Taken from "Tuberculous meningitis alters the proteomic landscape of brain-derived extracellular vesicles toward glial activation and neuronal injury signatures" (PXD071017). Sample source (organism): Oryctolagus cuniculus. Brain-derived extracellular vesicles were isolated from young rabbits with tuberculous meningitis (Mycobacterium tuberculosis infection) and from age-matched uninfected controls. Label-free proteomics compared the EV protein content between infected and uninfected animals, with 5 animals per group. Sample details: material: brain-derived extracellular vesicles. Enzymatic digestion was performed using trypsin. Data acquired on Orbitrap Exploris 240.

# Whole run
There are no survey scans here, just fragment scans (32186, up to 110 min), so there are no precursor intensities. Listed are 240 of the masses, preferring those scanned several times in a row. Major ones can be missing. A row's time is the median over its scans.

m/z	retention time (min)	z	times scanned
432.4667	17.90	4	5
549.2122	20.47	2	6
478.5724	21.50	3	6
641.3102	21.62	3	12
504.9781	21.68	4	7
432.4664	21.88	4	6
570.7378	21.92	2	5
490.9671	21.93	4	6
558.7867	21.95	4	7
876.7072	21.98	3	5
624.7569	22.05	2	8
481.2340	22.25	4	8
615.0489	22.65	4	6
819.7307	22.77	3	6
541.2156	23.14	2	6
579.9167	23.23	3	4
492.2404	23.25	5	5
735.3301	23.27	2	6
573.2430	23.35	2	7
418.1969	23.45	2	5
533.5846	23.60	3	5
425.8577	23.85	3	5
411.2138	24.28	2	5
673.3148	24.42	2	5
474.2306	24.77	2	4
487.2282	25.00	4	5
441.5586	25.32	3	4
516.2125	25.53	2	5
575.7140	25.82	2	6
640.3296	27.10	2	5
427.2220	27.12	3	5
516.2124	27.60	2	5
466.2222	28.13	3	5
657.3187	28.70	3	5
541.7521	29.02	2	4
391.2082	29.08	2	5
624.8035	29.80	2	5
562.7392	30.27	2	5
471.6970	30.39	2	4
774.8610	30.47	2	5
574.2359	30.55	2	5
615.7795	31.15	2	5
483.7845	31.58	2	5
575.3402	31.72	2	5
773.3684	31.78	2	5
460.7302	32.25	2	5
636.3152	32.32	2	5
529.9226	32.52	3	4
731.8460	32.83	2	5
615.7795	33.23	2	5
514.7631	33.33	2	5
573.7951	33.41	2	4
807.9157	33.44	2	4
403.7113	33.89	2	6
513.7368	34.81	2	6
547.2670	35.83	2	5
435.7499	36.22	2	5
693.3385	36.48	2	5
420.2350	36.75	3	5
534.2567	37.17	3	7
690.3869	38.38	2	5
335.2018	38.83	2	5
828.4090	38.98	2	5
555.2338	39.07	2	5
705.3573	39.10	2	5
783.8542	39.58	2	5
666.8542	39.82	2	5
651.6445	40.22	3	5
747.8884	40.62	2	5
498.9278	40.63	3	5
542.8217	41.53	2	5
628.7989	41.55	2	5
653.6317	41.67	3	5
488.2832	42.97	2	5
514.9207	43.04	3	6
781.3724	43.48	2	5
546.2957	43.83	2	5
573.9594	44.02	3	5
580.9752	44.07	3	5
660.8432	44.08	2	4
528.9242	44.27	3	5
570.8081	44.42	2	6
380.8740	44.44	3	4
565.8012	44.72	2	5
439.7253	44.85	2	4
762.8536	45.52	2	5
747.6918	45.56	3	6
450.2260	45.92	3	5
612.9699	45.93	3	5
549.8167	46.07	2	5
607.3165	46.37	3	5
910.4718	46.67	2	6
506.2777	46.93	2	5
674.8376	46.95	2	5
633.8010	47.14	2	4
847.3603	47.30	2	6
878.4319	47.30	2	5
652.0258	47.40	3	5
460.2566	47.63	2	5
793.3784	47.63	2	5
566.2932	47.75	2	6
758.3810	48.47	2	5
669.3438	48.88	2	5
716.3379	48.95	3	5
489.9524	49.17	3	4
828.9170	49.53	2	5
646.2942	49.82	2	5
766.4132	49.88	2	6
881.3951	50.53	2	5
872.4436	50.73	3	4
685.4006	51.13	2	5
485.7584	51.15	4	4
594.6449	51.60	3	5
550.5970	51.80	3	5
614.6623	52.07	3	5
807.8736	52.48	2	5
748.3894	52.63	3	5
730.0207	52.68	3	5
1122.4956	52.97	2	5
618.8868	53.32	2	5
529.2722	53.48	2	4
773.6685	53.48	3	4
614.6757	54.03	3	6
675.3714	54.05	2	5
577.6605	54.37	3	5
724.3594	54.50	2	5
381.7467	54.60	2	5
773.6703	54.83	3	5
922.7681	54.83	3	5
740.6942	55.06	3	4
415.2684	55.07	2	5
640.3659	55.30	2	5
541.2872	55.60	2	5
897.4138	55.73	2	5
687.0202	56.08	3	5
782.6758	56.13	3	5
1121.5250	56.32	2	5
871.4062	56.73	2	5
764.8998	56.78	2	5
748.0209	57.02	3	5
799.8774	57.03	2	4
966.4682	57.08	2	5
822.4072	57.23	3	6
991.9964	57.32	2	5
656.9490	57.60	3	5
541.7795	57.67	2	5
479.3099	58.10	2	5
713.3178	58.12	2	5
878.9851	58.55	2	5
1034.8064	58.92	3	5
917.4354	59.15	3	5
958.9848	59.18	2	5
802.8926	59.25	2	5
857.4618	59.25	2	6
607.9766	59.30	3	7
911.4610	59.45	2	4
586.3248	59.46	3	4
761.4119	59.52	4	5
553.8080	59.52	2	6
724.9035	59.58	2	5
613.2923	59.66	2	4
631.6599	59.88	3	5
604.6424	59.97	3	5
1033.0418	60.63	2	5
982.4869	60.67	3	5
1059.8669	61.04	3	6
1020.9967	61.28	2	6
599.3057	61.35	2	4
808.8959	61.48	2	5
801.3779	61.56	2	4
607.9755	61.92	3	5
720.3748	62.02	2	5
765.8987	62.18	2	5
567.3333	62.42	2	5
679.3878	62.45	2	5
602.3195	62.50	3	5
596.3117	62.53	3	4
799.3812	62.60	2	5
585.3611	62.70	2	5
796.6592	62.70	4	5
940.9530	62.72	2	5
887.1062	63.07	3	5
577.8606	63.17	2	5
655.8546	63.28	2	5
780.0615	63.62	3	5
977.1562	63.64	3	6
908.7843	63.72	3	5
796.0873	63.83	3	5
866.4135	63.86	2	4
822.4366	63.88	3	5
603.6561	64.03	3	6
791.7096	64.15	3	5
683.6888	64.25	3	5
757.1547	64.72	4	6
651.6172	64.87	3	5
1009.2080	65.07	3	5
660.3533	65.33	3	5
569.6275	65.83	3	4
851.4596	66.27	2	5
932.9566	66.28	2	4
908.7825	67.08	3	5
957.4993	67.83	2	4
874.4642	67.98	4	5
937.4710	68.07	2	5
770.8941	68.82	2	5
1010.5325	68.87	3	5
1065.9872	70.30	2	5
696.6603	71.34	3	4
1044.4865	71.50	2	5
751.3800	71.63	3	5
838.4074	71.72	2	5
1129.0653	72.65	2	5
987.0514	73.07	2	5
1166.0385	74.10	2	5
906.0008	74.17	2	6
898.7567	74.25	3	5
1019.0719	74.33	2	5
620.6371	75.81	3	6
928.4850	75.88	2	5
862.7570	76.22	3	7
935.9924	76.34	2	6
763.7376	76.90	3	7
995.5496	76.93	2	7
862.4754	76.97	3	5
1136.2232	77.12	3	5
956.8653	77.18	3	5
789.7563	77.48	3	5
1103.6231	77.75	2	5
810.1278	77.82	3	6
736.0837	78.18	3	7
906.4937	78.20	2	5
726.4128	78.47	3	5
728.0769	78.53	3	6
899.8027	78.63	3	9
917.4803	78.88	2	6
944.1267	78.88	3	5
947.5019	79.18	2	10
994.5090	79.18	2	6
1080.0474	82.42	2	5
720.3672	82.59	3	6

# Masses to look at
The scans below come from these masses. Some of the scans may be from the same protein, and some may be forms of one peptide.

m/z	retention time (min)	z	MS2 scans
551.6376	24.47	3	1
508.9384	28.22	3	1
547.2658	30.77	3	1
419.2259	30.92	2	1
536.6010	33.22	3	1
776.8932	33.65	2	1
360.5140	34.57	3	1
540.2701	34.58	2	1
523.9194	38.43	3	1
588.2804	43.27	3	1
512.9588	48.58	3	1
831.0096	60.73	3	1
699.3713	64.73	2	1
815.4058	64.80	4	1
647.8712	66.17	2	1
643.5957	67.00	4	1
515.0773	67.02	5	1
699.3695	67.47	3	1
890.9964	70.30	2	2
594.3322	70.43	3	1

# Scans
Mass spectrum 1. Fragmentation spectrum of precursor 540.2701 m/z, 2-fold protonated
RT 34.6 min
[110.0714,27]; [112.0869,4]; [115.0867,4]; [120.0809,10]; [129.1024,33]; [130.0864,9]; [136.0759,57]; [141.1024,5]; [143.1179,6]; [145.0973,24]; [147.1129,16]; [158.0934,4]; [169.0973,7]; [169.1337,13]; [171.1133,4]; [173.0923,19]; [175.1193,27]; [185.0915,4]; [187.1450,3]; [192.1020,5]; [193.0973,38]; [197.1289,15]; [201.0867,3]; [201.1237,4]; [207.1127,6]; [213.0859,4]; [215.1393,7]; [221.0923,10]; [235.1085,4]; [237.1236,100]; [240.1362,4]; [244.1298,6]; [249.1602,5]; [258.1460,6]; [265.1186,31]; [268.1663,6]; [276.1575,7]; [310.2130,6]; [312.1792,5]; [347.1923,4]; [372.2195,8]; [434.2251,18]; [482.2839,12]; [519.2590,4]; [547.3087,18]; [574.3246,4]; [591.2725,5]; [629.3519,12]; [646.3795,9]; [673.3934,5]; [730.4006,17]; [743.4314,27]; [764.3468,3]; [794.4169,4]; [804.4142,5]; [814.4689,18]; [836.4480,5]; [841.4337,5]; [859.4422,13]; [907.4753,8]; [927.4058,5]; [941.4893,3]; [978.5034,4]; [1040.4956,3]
Marked peaks:
  110.0714 H immonium
  112.0869 R-NH3 immonium
  120.0809 F immonium
  136.0759 Y immonium
  158.0934 y1-NH3
  175.1193 y1
  193.0973 a2
  221.0923 b2
  312.1792 y2
  482.2839 y4
  629.3519 y5
  730.4006 y6
  841.4337 y7-H2O
  859.4422 y7
Interpretation: GYETFGIHR
Estimated confidence: 99%
Protein: 1,4-alpha-glucan-branching enzyme (GBE1, A0A5F9CHL9)
Looks chimeric with: TAAYVNAIEK, charge 2, m/z 540.29; its peaks: y1 147.1129, b2 173.0923, b3 244.1298, y2 276.1575, y5 574.3246, y6 673.3934, y7 836.4480

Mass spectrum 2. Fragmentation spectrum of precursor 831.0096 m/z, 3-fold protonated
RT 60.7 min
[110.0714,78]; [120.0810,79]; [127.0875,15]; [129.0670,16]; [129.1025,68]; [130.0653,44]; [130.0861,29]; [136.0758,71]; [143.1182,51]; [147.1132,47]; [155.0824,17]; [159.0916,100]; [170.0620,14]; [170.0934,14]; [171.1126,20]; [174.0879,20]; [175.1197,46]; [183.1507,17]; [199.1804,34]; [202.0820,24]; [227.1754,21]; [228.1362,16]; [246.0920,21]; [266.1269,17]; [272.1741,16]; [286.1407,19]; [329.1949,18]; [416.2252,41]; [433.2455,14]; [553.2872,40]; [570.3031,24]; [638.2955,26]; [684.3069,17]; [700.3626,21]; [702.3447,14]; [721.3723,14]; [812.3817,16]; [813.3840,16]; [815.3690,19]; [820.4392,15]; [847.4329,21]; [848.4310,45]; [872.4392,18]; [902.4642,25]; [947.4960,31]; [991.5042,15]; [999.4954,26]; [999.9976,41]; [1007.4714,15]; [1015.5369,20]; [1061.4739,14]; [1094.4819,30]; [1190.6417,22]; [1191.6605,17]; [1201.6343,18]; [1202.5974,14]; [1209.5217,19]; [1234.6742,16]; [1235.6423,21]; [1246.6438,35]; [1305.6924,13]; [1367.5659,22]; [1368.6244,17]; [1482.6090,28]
Marked peaks:
  110.0714 H immonium
  120.0810 F immonium
  174.0879 a2
  175.1197 y1
  202.0820 b2
  272.1741 y2
  286.1407 int DGL
  329.1949 y3
  416.2252 y4
  553.2872 y5
  684.3069 y12^2
  700.3626 y6
  847.4329 y7
  848.4310 y7 isotope
  1007.4714 y8
  1094.4819 y9
  1209.5217 y10
  1367.5659 y12
  1482.6090 y13
Interpretation: NSEDGLNMFDGTDSC[Carbamidomethyl]FFHSGPR at M+1
Estimated confidence: 95%
Protein: 1,4-alpha-glucan-branching enzyme (GBE1, A0A5F9CHL9)

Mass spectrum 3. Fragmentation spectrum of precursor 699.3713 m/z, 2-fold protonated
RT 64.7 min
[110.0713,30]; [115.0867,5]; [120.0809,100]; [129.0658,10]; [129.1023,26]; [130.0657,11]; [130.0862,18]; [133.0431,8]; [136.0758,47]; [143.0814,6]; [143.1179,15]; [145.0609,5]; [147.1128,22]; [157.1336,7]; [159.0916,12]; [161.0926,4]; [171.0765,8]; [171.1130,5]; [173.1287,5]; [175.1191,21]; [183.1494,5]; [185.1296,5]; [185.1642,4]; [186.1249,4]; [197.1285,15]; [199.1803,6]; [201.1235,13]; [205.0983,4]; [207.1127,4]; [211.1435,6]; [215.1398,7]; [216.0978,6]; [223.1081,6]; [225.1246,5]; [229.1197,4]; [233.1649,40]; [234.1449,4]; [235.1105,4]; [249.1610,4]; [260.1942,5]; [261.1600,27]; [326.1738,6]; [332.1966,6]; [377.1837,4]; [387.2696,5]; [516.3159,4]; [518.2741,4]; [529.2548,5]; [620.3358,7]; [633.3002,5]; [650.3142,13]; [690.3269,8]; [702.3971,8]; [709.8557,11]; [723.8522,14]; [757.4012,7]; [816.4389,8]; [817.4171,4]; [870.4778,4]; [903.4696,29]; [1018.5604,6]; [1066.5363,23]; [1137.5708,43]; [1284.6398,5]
Marked peaks:
  120.0809 F immonium
  136.0758 Y immonium
  159.0916 W immonium
  175.1191 y1
  201.1235 int EV-CO
  207.1127 int AY-CO
  229.1197 int EV
  233.1649 a2
  235.1105 int AY
  261.1600 b2
  332.1966 b3
  387.2696 y3
  516.3159 y4
  702.3971 y5
  816.4389 y6
  903.4696 y7
  1066.5363 y8
  1137.5708 y9
  1284.6398 y10
Interpretation: LFAYSNWEVLR
Estimated confidence: 90%
Protein: 1,4-alpha-glucan-branching enzyme (GBE1, A0A5F9CHL9)

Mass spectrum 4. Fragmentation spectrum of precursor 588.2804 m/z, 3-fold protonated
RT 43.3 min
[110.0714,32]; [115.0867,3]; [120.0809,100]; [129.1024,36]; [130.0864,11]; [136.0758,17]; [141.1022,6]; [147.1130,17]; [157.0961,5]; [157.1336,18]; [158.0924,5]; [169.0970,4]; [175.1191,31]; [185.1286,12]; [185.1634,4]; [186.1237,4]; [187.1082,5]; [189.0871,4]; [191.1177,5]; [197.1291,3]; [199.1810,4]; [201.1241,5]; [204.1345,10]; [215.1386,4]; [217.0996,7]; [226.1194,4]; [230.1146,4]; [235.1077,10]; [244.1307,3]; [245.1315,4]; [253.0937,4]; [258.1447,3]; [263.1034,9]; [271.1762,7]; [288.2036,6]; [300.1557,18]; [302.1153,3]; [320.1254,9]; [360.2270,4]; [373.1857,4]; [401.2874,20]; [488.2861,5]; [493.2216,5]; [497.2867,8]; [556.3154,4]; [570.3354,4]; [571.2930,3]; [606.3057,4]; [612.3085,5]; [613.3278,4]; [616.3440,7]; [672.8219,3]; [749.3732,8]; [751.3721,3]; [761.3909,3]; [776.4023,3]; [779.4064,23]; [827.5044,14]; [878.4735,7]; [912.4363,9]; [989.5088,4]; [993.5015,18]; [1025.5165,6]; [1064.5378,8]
Marked peaks:
  110.0714 H immonium
  120.0809 F immonium
  129.1024 y1-H2O
  130.0864 y1-NH3
  136.0758 Y immonium
  147.1130 y1
  157.0961 int GV
  186.1237 y2-H2O
  187.1082 y2-NH3
  189.0871 int TS
  201.1241 int VT
  204.1345 y2
  235.1077 a2
  245.1315 int ML
  253.0937 int HD
  258.1447 int GVT
  263.1034 b2
  302.1153 b3-H2O
  320.1254 b3
  360.2270 y4
  497.2867 y5
  612.3085 y6
  672.8219 y12^2
  749.3732 y7
  912.4363 y8
  1025.5165 y9
Interpretation: FDGVTSMLYHDHGVGK
Estimated confidence: 99%
Protein: 1,4-alpha-glucan-branching enzyme (GBE1, A0A5F9CHL9)

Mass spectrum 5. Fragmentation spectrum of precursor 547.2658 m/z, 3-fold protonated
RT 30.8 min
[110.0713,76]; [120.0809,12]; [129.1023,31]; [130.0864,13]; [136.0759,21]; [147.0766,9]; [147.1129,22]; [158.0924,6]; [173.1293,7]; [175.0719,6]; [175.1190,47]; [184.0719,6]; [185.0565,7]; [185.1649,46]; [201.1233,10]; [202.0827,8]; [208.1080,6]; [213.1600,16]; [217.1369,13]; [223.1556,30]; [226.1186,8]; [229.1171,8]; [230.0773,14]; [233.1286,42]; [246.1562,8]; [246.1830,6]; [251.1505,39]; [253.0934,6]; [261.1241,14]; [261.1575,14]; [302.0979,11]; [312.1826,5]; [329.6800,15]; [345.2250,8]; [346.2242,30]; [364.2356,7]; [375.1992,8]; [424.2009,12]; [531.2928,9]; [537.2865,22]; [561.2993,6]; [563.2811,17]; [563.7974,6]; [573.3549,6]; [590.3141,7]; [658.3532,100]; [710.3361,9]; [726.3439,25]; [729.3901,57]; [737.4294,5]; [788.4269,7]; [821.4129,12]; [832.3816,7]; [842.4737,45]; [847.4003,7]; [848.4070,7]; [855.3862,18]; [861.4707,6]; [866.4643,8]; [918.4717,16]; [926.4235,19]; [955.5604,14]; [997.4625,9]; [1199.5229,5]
Marked peaks:
  110.0713 H immonium
  136.0759 Y immonium
  158.0924 y1-NH3
  175.1190 y1
  185.1649 a2
  213.1600 b2
  563.2811 y5
  726.3439 y6
  855.3862 y7
  926.4235 y8
  997.4625 y9
  1199.5229 y11
Interpretation: IVLDSDAAEYGGHHR
Estimated confidence: 99%
Protein: 1,4-alpha-glucan-branching enzyme (GBE1, A0A5F9CHL9)
Looks chimeric with: SSPYPTDVAR, charge 2, m/z 546.77; its peaks: b2 175.0719, y2 246.1562, y3 345.2250, y5 561.2993, y6 658.3532, y7 821.4129, y8 918.4717

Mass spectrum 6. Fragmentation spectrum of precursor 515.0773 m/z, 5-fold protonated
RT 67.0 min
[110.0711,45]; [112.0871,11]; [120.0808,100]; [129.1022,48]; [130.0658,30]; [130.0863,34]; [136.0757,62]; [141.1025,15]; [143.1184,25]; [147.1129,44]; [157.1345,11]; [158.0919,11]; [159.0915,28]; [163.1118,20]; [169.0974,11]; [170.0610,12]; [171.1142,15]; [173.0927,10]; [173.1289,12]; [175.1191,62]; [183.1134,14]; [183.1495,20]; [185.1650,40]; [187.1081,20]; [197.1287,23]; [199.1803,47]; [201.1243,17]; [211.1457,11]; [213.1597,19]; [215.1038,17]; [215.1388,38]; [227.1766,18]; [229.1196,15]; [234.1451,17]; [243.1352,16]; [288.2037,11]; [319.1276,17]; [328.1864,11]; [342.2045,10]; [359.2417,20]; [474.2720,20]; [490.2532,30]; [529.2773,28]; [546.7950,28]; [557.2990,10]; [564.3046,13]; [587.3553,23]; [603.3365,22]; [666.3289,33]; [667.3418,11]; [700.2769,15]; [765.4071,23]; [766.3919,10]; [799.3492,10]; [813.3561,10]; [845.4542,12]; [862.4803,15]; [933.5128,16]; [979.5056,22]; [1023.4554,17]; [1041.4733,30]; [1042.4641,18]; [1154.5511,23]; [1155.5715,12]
Marked peaks:
  110.0711 H immonium
  129.1022 y1-H2O
  130.0863 y1-NH3
  147.1129 y1
  215.1388 a2
  234.1451 y2
  243.1352 b2
  328.1864 int LVD
  342.2045 b3
  490.2532 y9^2
  529.2773 y5
  546.7950 y10^2
  603.3365 y11^2
  666.3289 y6
  765.4071 y7
  845.4542 b16-H2O^2
  979.5056 y9
  1023.4554 b10-H2O
  1041.4733 b10
  1154.5511 b11
Interpretation: ELVDTAHSMGIIVLLDVVHSHASK
Estimated confidence: 99%
Protein: 1,4-alpha-glucan-branching enzyme (GBE1, A0A5F9CHL9)

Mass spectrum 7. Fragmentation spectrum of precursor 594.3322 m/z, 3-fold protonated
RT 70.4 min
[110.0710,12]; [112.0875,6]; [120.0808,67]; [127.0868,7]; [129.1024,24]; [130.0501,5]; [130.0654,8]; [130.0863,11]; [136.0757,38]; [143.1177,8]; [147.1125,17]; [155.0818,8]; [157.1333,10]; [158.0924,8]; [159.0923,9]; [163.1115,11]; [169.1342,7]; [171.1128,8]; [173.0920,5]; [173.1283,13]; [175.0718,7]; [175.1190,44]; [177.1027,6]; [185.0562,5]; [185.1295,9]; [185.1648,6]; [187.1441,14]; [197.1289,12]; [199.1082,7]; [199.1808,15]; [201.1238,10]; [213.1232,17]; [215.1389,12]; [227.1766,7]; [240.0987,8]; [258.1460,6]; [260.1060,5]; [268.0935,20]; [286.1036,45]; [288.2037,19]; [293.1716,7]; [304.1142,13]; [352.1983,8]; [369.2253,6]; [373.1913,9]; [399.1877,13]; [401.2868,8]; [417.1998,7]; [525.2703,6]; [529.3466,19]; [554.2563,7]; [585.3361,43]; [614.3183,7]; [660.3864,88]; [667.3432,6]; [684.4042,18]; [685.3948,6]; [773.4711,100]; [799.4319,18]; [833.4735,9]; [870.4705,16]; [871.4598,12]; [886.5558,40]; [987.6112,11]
Marked peaks:
  112.0875 R-NH3 immonium
  158.0924 y1-NH3
  173.1283 a2
  175.1190 y1
  201.1238 b2
  293.1716 y5^2
  585.3361 y5
  684.4042 y6
  799.4319 y7
  870.4705 y8
Interpretation: ISEAALAAALADVPELAR
Estimated confidence: 90%
Protein: 1,4-alpha-glucan-branching enzyme (GBE1, A0A5F9CHL9)

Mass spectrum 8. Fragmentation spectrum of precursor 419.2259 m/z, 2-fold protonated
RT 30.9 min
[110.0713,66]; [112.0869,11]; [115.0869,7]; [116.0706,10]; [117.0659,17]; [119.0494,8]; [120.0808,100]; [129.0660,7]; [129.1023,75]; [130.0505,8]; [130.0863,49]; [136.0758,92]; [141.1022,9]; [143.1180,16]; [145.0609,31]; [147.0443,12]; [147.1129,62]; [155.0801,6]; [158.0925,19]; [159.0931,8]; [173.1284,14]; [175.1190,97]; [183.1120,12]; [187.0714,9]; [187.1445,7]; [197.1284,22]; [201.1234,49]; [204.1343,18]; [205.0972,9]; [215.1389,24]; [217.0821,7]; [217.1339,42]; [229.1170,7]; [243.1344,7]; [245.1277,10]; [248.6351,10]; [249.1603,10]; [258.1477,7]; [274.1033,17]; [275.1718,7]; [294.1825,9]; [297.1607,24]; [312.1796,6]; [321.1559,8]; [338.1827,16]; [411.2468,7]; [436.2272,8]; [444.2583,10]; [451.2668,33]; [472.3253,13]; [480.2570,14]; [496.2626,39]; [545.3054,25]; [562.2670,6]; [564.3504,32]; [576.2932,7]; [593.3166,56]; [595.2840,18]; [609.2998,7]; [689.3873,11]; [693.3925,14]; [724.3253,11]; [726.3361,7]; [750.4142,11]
Marked peaks:
  112.0869 R-NH3 immonium
  117.0659 a2
  136.0758 Y immonium
  145.0609 b2
  158.0925 y1-NH3
  175.1190 y1
  274.1033 b3
  321.1559 y2-NH3
  338.1827 y2
  451.2668 y3
  564.3504 y4
  693.3925 y5
  750.4142 y6
Interpretation: SGEILYR
Estimated confidence: 99%
Protein: 1,4-alpha-glucan-branching enzyme (GBE1, A0A5F9CHL9)

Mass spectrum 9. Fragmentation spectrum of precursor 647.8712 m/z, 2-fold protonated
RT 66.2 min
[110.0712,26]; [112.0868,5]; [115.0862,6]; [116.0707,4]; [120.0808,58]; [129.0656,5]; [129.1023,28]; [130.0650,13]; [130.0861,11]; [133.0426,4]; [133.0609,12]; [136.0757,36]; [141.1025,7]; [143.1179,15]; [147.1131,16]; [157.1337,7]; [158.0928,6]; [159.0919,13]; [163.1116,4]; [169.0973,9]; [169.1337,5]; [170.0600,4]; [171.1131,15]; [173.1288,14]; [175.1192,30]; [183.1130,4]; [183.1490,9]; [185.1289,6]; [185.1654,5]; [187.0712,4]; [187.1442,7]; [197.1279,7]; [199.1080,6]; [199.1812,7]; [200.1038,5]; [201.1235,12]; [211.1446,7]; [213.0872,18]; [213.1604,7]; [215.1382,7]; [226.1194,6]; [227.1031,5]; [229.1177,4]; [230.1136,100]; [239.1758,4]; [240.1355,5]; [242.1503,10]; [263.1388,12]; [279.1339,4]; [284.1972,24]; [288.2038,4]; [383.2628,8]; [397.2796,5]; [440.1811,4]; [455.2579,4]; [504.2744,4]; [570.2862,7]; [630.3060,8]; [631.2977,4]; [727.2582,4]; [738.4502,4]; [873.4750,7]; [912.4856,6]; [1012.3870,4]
Marked peaks:
  133.0609 y1
  143.1179 a2
  171.1131 b2
  213.0872 y2-NH3
  230.1136 y2
  284.1972 b3
  383.2628 b4
  397.2796 int ALVL
  455.2579 int VLQN
  738.4502 b7
  912.4856 y8
Interpretation: VALVLQNVDLPN
Estimated confidence: 99%
Protein: 1,4-alpha-glucan-branching enzyme (GBE1, A0A5F9CHL9)

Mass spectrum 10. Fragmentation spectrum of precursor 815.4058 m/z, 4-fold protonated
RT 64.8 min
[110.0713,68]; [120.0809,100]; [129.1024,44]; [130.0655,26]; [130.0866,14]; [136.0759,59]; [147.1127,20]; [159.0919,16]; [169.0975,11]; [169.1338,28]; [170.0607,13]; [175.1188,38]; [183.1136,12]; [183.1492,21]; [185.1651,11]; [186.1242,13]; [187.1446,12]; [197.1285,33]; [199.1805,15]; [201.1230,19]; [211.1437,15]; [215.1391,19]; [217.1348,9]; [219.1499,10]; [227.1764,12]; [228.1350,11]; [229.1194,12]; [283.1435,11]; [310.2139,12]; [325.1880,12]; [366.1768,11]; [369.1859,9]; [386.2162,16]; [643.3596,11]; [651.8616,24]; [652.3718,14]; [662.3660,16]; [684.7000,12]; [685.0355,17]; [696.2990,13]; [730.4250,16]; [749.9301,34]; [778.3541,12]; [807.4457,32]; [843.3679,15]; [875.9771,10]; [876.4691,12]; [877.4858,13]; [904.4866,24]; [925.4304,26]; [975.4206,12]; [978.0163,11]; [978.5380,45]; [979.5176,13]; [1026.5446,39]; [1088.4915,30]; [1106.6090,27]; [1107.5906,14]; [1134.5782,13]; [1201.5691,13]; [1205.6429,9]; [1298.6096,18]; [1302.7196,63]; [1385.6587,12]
Marked peaks:
  110.0713 H immonium
  120.0809 F immonium
  136.0759 Y immonium
  175.1188 y1
  183.1492 int IP-CO
  199.1805 int LL-CO
  201.1230 a2
  211.1437 int IP
  227.1764 int LL
  229.1194 b2
  325.1880 int IPN
  366.1768 b3
  369.1859 y3-NH3
  386.2162 y3
  662.3660 y5
  684.7000 y18^3
  685.0355 y18^3 isotope
  696.2990 b6
  749.9301 y13^2
  807.4457 y14^2
  843.3679 b7
  875.9771 y15^2
  904.4866 y16^2
  978.0163 y17^2
  1026.5446 y18^2
  1134.5782 y20^2
  1298.6096 b23^2
Interpretation: LDHNTDFFSEPFGHN[Deamidated]GRPNSLLVYIPNR at M+1
Estimated confidence: 90%
Protein: 1,4-alpha-glucan-branching enzyme (GBE1, A0A5F9CHL9)

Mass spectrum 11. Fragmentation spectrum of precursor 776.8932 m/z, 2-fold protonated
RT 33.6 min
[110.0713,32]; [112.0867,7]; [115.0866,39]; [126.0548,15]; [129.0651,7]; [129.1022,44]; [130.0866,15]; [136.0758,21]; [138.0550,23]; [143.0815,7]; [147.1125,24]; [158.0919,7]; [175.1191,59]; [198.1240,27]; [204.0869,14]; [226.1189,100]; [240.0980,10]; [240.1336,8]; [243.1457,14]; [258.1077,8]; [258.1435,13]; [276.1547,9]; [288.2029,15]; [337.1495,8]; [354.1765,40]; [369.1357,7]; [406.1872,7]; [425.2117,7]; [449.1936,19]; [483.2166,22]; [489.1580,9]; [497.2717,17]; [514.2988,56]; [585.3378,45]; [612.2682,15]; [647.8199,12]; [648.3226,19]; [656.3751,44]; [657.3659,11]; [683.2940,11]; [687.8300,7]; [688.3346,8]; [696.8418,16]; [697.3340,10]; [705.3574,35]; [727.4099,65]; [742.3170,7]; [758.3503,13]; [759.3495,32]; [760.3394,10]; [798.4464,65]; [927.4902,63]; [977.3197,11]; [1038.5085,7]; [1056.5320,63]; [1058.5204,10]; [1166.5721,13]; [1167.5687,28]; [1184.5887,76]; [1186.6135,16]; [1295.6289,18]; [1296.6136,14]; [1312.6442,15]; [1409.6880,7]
Marked peaks:
  112.0867 R-NH3 immonium
  115.0866 a2
  143.0815 b2
  158.0919 y1-NH3
  175.1191 y1
  198.1240 int PQ-CO
  226.1189 int PQ
  240.0980 int QE-H2O
  240.1336 b3
  258.1077 int QE
  354.1765 int PQQ
  425.2117 int APQQ
  483.2166 int PQQE
  497.2717 y4-NH3
  514.2988 y4
  585.3378 y5
  647.8199 y12-H2O^2
  648.3226 y12-H2O^2 isotope
  656.3751 y6
  696.8418 y13-NH3^2
  705.3574 y13^2
  727.4099 y7
  798.4464 y8
  927.4902 y9
  1056.5320 y10
  1166.5721 y11-H2O
  1167.5687 y11-NH3
  1184.5887 y11
  1295.6289 y12-NH3
  1312.6442 y12
Interpretation: AAPQQEEAAAAPLER at M+1
Estimated confidence: 99%
Protein: Erythrocyte membrane protein band 4.1 like 3 (EPB41L3, A0A5F9DBM6)

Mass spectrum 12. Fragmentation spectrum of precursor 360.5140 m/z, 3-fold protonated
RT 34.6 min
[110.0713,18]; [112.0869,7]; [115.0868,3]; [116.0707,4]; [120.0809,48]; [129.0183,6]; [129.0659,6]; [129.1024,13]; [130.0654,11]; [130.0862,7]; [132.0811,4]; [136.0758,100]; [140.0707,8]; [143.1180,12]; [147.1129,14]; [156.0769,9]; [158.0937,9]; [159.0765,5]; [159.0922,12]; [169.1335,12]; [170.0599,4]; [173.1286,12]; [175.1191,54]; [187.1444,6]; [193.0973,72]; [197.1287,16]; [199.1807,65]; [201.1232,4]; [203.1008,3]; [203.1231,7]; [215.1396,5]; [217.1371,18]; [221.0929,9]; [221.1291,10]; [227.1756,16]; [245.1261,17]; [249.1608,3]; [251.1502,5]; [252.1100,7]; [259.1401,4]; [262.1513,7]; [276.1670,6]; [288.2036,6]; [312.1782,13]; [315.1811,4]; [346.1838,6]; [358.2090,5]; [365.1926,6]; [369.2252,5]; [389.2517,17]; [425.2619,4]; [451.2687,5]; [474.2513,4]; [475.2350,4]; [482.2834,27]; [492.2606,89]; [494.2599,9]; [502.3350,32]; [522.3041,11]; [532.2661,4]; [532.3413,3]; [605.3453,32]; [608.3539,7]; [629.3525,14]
The same neutral mass as scan 1, in a different charge state and at about the same time. Shared peaks include that scan's b2, y1, y2, y4 and y5.
Marked peaks:
  110.0713 H immonium
  112.0869 R-NH3 immonium
  120.0809 F immonium
  136.0758 Y immonium
  158.0937 y1-NH3
  175.1191 y1
  193.0973 a2
  221.0929 b2
  312.1782 y2
  315.1811 y5^2
  425.2619 y3
  482.2834 y4
  629.3525 y5
Interpretation: GYETFGIHR
Estimated confidence: 99%
Protein: 1,4-alpha-glucan-branching enzyme (GBE1, A0A5F9CHL9)

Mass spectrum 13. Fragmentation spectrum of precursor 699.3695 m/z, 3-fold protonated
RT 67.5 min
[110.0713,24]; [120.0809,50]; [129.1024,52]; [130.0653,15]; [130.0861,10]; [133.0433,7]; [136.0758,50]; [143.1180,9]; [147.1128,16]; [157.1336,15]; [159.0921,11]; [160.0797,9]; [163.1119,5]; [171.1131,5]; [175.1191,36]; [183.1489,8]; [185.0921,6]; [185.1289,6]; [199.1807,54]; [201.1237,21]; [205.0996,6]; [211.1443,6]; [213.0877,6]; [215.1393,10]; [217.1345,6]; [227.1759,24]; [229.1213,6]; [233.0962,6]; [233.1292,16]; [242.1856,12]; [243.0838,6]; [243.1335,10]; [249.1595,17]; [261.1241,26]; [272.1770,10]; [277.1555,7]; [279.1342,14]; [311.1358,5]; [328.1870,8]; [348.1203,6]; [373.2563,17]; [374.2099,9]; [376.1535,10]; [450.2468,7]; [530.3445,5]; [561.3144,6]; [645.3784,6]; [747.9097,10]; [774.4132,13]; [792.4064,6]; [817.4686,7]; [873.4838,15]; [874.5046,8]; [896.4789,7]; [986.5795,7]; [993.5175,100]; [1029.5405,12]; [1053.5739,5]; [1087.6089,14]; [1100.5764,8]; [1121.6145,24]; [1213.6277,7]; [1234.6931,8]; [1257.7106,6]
Marked peaks:
  120.0809 F immonium
  136.0758 Y immonium
  143.1180 int AV-CO
  171.1131 int AV
  175.1191 y1
  185.0921 int DP-CO
  199.1807 a2
  213.0877 int DP
  215.1393 int LE-CO
  227.1759 b2
  233.1292 int PY-CO
  242.1856 int LK
  243.1335 int LE
  249.1595 int YL-CO
  261.1241 int PY
  277.1555 int YL
  374.2099 int PYL
  376.1535 int DPY
  450.2468 y3
  561.3144 y9^2
  747.9097 y12^2
  993.5175 y8
  1121.6145 y9
  1234.6931 y10
Interpretation: LLEMDPYLKPFAVEFQR
Estimated confidence: 99%
Protein: 1,4-alpha-glucan-branching enzyme (GBE1, A0A5F9CHL9)

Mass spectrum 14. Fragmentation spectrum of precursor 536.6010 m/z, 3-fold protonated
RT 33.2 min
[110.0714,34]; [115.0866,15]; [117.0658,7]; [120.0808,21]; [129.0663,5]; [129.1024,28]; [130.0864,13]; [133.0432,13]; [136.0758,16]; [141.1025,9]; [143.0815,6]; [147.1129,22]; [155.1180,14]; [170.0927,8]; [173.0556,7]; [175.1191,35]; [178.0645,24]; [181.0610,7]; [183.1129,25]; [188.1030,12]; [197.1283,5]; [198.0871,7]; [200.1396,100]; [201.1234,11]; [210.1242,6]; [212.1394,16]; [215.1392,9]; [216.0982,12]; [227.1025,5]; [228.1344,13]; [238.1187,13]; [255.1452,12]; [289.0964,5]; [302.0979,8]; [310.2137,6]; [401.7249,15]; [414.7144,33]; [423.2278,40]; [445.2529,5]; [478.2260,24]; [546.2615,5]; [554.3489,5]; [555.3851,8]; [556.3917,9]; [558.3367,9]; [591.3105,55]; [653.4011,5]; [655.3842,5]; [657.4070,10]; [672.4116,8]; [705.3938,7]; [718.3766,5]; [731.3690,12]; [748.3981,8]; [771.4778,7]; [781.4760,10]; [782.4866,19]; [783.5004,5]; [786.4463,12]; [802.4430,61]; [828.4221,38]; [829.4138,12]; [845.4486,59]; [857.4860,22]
Marked peaks:
  120.0808 F immonium
  129.1024 y1-H2O
  130.0864 y1-NH3
  147.1129 y1
  200.1396 y2-H2O
  201.1234 a2
  731.3690 y14-NH3^2
Interpretation: EVTDKEQEFAAAAAK
Estimated confidence: 60%
Protein: Erythrocyte membrane protein band 4.1 like 3 (EPB41L3, A0A5F9DBM6), if the peptide is right

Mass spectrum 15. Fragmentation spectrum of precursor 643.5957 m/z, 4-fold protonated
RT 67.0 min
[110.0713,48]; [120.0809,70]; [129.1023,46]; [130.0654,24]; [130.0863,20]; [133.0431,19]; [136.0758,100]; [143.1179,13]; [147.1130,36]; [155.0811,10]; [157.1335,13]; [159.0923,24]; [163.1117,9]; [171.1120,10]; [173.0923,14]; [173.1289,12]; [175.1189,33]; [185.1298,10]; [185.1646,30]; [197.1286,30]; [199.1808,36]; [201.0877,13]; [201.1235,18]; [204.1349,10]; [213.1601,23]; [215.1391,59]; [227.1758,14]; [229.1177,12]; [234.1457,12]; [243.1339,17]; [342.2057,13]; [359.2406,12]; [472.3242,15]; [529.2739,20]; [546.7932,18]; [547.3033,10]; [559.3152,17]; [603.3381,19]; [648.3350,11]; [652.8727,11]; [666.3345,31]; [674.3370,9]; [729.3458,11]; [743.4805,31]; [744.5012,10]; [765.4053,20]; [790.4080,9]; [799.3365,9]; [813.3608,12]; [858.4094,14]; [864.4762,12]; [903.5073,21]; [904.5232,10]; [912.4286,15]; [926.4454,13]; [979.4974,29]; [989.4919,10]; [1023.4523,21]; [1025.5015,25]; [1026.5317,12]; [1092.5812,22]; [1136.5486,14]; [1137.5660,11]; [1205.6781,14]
The same neutral mass as scan 6, in a different charge state and at about the same time. Shared peaks include that scan's y1, y2, y5, y6, y7, y9, y10^2 and y11^2.
Marked peaks:
  110.0713 H immonium
  129.1023 y1-H2O
  130.0863 y1-NH3
  147.1130 y1
  215.1391 a2
  234.1457 y2
  243.1339 b2
  342.2057 b3
  529.2739 y5
  546.7932 y10^2
  603.3381 y11^2
  652.8727 y12^2
  666.3345 y6
  765.4053 y7
  864.4762 y8
  903.5073 y17^2
  979.4974 y9
  1023.4523 b10-H2O
  1092.5812 y10
  1136.5486 b11-H2O
  1205.6781 y11
Interpretation: ELVDTAHSMGIIVLLDVVHSHASK
Estimated confidence: 99%
Protein: 1,4-alpha-glucan-branching enzyme (GBE1, A0A5F9CHL9)

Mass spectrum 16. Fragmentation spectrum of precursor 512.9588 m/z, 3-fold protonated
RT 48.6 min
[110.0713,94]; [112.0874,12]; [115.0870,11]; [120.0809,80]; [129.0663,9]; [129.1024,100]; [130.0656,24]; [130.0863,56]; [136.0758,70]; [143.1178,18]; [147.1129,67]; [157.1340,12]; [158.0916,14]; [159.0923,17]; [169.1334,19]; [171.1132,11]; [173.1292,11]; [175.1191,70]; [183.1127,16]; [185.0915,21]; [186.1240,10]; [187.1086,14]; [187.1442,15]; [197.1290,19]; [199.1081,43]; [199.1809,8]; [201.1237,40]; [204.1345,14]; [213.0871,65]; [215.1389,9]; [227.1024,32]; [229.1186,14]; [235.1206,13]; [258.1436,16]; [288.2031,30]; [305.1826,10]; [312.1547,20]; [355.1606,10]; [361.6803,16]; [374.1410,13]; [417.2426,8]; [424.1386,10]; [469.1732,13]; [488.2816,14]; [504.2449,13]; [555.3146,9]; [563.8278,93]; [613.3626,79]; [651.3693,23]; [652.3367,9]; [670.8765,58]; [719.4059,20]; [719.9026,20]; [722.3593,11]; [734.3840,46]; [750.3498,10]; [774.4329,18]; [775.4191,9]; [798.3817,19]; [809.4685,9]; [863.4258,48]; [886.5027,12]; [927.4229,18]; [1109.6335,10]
Marked peaks:
  112.0874 R-NH3 immonium
  120.0809 F immonium
  158.0916 y1-NH3
  169.1334 a2
  175.1191 y1
  197.1290 b2
  312.1547 b3
  555.3146 y9-NH3^2
  563.8278 y9^2
  613.3626 y10^2
  670.8765 y11^2
  719.4059 y12^2
  719.9026 y12^2 isotope
  774.4329 y6
Interpretation: VPDVPVRPNQLFR
Estimated confidence: 99%
Protein: Transmembrane protein 132A (TMEM132A, A0A5F9D035)

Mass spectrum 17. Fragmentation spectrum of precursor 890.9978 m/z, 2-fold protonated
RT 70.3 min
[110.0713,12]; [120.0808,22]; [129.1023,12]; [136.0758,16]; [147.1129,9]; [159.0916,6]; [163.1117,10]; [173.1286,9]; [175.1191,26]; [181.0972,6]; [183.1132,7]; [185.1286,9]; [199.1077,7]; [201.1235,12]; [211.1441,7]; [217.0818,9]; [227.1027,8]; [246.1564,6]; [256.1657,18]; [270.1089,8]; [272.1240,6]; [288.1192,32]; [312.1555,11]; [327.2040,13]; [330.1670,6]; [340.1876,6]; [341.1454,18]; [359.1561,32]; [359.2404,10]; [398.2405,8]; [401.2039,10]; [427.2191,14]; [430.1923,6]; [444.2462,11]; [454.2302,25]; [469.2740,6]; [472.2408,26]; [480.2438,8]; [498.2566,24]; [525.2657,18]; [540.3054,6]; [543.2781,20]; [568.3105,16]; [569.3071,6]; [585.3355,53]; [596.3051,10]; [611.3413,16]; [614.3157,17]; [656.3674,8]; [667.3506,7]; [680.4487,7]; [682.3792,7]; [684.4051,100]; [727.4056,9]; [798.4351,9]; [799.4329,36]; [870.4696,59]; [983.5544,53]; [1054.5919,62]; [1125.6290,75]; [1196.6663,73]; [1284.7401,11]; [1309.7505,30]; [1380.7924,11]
The same neutral mass as scan 7, at another charge and at about the same time. Recurring here: that scan's b2, y1, y6, y7 and y8.
Marked peaks:
  173.1286 a2
  175.1191 y1
  183.1132 b2-H2O
  185.1286 int AL
  199.1077 int PE-CO
  201.1235 b2
  217.0818 int SE
  227.1027 int PE
  246.1564 y2
  256.1657 int AAL
  270.1089 int SEA-H2O
  272.1240 int EAA
  288.1192 int SEA
  312.1555 b3-H2O
  327.2040 int AALA
  330.1670 b3
  340.1876 int PEL
  359.1561 int SEAA
  359.2404 y3
  401.2039 b4
  444.2462 a5
  454.2302 b5-H2O
  472.2408 b5
  568.3105 y5-NH3
  656.3674 b7
  682.3792 y14-NH3^2
  684.4051 y6
  727.4056 b8
  798.4351 b9
  799.4329 y7
  870.4696 y8
  983.5544 y9
  1054.5919 y10
  1125.6290 y11
  1309.7505 y13
  1380.7924 y14
Interpretation: ISEAALAAALADVPELAR
Estimated confidence: 99%
Protein: 1,4-alpha-glucan-branching enzyme (GBE1, A0A5F9CHL9)

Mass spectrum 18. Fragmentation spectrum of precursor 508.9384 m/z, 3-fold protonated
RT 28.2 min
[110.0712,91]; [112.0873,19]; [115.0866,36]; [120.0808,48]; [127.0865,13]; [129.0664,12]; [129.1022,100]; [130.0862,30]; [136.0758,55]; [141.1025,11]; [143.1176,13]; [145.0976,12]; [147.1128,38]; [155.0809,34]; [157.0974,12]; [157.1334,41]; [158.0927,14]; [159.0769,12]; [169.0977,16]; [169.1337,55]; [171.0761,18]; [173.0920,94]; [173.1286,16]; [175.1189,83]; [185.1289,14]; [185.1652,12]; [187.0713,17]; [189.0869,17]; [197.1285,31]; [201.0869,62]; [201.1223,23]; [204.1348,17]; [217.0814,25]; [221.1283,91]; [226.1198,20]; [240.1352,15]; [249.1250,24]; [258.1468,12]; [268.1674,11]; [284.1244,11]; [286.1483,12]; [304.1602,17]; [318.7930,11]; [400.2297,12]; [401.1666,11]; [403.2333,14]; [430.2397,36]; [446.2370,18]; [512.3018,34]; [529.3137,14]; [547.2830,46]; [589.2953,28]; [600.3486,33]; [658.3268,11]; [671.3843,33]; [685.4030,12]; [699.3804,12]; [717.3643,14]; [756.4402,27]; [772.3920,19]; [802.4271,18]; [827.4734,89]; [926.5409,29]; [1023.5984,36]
Marked peaks:
  112.0873 R-NH3 immonium
  129.1022 y1-H2O
  130.0862 y1-NH3
  147.1128 y1
  173.0920 a2
  201.0869 b2
  204.1348 y2
  268.1674 int PVA
  284.1244 int PEG
  401.1666 b4
  512.3018 y10^2
  685.4030 y6
  756.4402 y7
  827.4734 y8
  926.5409 y9
  1023.5984 y10
Interpretation: AEEATPVAAVRPEGK
Estimated confidence: 99%
Protein: Erythrocyte membrane protein band 4.1 like 3 (EPB41L3, A0A5F9DBM6)

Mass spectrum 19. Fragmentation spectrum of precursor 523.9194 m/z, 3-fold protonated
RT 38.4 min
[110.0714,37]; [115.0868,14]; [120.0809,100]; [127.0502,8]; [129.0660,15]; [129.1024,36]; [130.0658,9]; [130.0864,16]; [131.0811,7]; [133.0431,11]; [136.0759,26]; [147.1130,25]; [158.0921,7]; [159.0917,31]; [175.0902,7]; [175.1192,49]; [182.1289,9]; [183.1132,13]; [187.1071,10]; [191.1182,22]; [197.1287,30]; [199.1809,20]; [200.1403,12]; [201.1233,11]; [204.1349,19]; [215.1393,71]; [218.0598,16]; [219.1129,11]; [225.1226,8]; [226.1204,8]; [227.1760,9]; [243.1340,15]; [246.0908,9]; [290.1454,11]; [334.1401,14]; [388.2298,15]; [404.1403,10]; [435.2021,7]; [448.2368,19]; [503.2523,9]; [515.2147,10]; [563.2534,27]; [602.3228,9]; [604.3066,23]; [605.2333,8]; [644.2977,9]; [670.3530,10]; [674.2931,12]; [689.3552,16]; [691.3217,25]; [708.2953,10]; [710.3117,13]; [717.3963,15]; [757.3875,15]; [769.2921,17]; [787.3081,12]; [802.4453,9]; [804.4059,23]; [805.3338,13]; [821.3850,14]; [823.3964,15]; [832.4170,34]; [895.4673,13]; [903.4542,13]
Marked peaks:
  110.0714 H immonium
  129.1024 y1-H2O
  130.0864 y1-NH3
  133.0431 a1
  147.1130 y1
  159.0917 W immonium
  218.0598 b2
  404.1403 b3
  448.2368 y8^2
  670.3530 y6
  895.4673 y8
Interpretation: C[Carbamidomethyl]GWLSAPQAHVSEK
Estimated confidence: 90%
Protein: 1,4-alpha-glucan-branching enzyme (GBE1, A0A5F9CHL9)

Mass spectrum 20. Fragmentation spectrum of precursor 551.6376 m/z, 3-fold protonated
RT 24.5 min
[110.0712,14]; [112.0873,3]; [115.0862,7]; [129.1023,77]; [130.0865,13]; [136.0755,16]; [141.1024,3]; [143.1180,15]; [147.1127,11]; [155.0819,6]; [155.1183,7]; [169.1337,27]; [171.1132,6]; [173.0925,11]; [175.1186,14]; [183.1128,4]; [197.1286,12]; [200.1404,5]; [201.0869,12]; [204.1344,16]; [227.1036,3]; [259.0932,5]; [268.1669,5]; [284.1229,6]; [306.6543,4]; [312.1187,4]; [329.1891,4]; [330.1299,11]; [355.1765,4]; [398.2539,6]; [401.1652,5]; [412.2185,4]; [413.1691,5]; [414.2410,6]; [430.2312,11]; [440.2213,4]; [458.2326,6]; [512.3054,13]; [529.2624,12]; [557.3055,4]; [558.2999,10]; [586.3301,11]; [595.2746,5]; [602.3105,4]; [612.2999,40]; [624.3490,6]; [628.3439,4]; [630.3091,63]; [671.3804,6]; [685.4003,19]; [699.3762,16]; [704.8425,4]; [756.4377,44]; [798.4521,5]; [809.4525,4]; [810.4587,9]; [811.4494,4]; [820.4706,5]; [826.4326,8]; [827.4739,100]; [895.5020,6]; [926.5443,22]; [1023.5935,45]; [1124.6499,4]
Compared with scan 18, the neutral mass is about 128.10 Da heavier. Shared peaks include scan 18's y1, y2, y6, y7, y8, y9, y10 and y10^2. Moved by the same mass: scan 18's b4 to 529.2624 (b5 here).
Marked peaks:
  112.0873 R-NH3 immonium
  129.1023 y1-H2O
  130.0865 y1-NH3
  143.1180 int VA-CO
  147.1127 y1
  155.0819 int AT-H2O
  169.1337 int PV-CO
  171.1132 int VA
  173.0925 int AT
  183.1128 b2-NH3
  197.1286 int PV
  200.1404 b2
  201.0869 int AE
  204.1344 y2
  227.1036 int PE
  259.0932 int EE
  268.1669 int PVA
  284.1229 int PEG
  306.6543 b6-H2O^2
  312.1187 int AEE-H2O
  330.1299 int AEE
  355.1765 b7-H2O^2
  398.2539 int AAVR
  401.1652 int AEEA
  412.2185 y4-H2O
  414.2410 y8^2
  430.2312 y4
  440.2213 b4-H2O
  512.3054 y10^2
  529.2624 b5
  586.3301 y5
  612.2999 b6-H2O
  630.3091 b6
  685.4003 y6
  756.4377 y7
  810.4587 y8-NH3
  826.4326 b8
  827.4739 y8
  926.5443 y9
  1023.5935 y10
  1124.6499 y11
Interpretation: KAEEATPVAAVRPEGK
Estimated confidence: 99%
Protein: Erythrocyte membrane protein band 4.1 like 3 (EPB41L3, A0A5F9DBM6)

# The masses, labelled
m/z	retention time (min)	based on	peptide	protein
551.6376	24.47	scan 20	KAEEATPVAAVRPEGK	EPB41L3
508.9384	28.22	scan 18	AEEATPVAAVRPEGK	EPB41L3
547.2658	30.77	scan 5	IVLDSDAAEYGGHHR	GBE1
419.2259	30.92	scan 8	SGEILYR	GBE1
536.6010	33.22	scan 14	EVTDKEQEFAAAAAK (uncertain)	EPB41L3, if the peptide is right
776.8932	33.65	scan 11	AAPQQEEAAAAPLER at M+1	EPB41L3
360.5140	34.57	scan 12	GYETFGIHR	GBE1
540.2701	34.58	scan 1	GYETFGIHR	GBE1
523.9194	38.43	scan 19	C[Carbamidomethyl]GWLSAPQAHVSEK	GBE1
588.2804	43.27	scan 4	FDGVTSMLYHDHGVGK	GBE1
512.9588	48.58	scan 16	VPDVPVRPNQLFR	TMEM132A
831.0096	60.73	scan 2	NSEDGLNMFDGTDSC[Carbamidomethyl]FFHSGPR at M+1	GBE1
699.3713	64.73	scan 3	LFAYSNWEVLR	GBE1
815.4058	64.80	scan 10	LDHNTDFFSEPFGHN[Deamidated]GRPNSLLVYIPNR at M+1	GBE1
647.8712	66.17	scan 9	VALVLQNVDLPN	GBE1
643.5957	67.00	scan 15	ELVDTAHSMGIIVLLDVVHSHASK	GBE1
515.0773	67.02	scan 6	ELVDTAHSMGIIVLLDVVHSHASK	GBE1
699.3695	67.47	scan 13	LLEMDPYLKPFAVEFQR	GBE1
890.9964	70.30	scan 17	ISEAALAAALADVPELAR	GBE1
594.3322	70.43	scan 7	ISEAALAAALADVPELAR	GBE1

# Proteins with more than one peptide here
- Scans 1, 2, 3, 4, 5, 6, 7, 8, 9, 10, 12, 13, 15, 17 and 19: 12 peptides of 1,4-alpha-glucan-branching enzyme (GBE1, A0A5F9CHL9). These scans cover residues 25-59, 84-92, 162-168, 283-328, 338-348, 368-383, 606-619 and 660-714 of its 714 residues.
- Scans 11, 18 and 20: 3 peptides of Erythrocyte membrane protein band 4.1 like 3 (EPB41L3, A0A5F9DBM6). These scans cover residues 524-539 and 1272-1286 of its 1447 residues. Scan 14 may belong here too.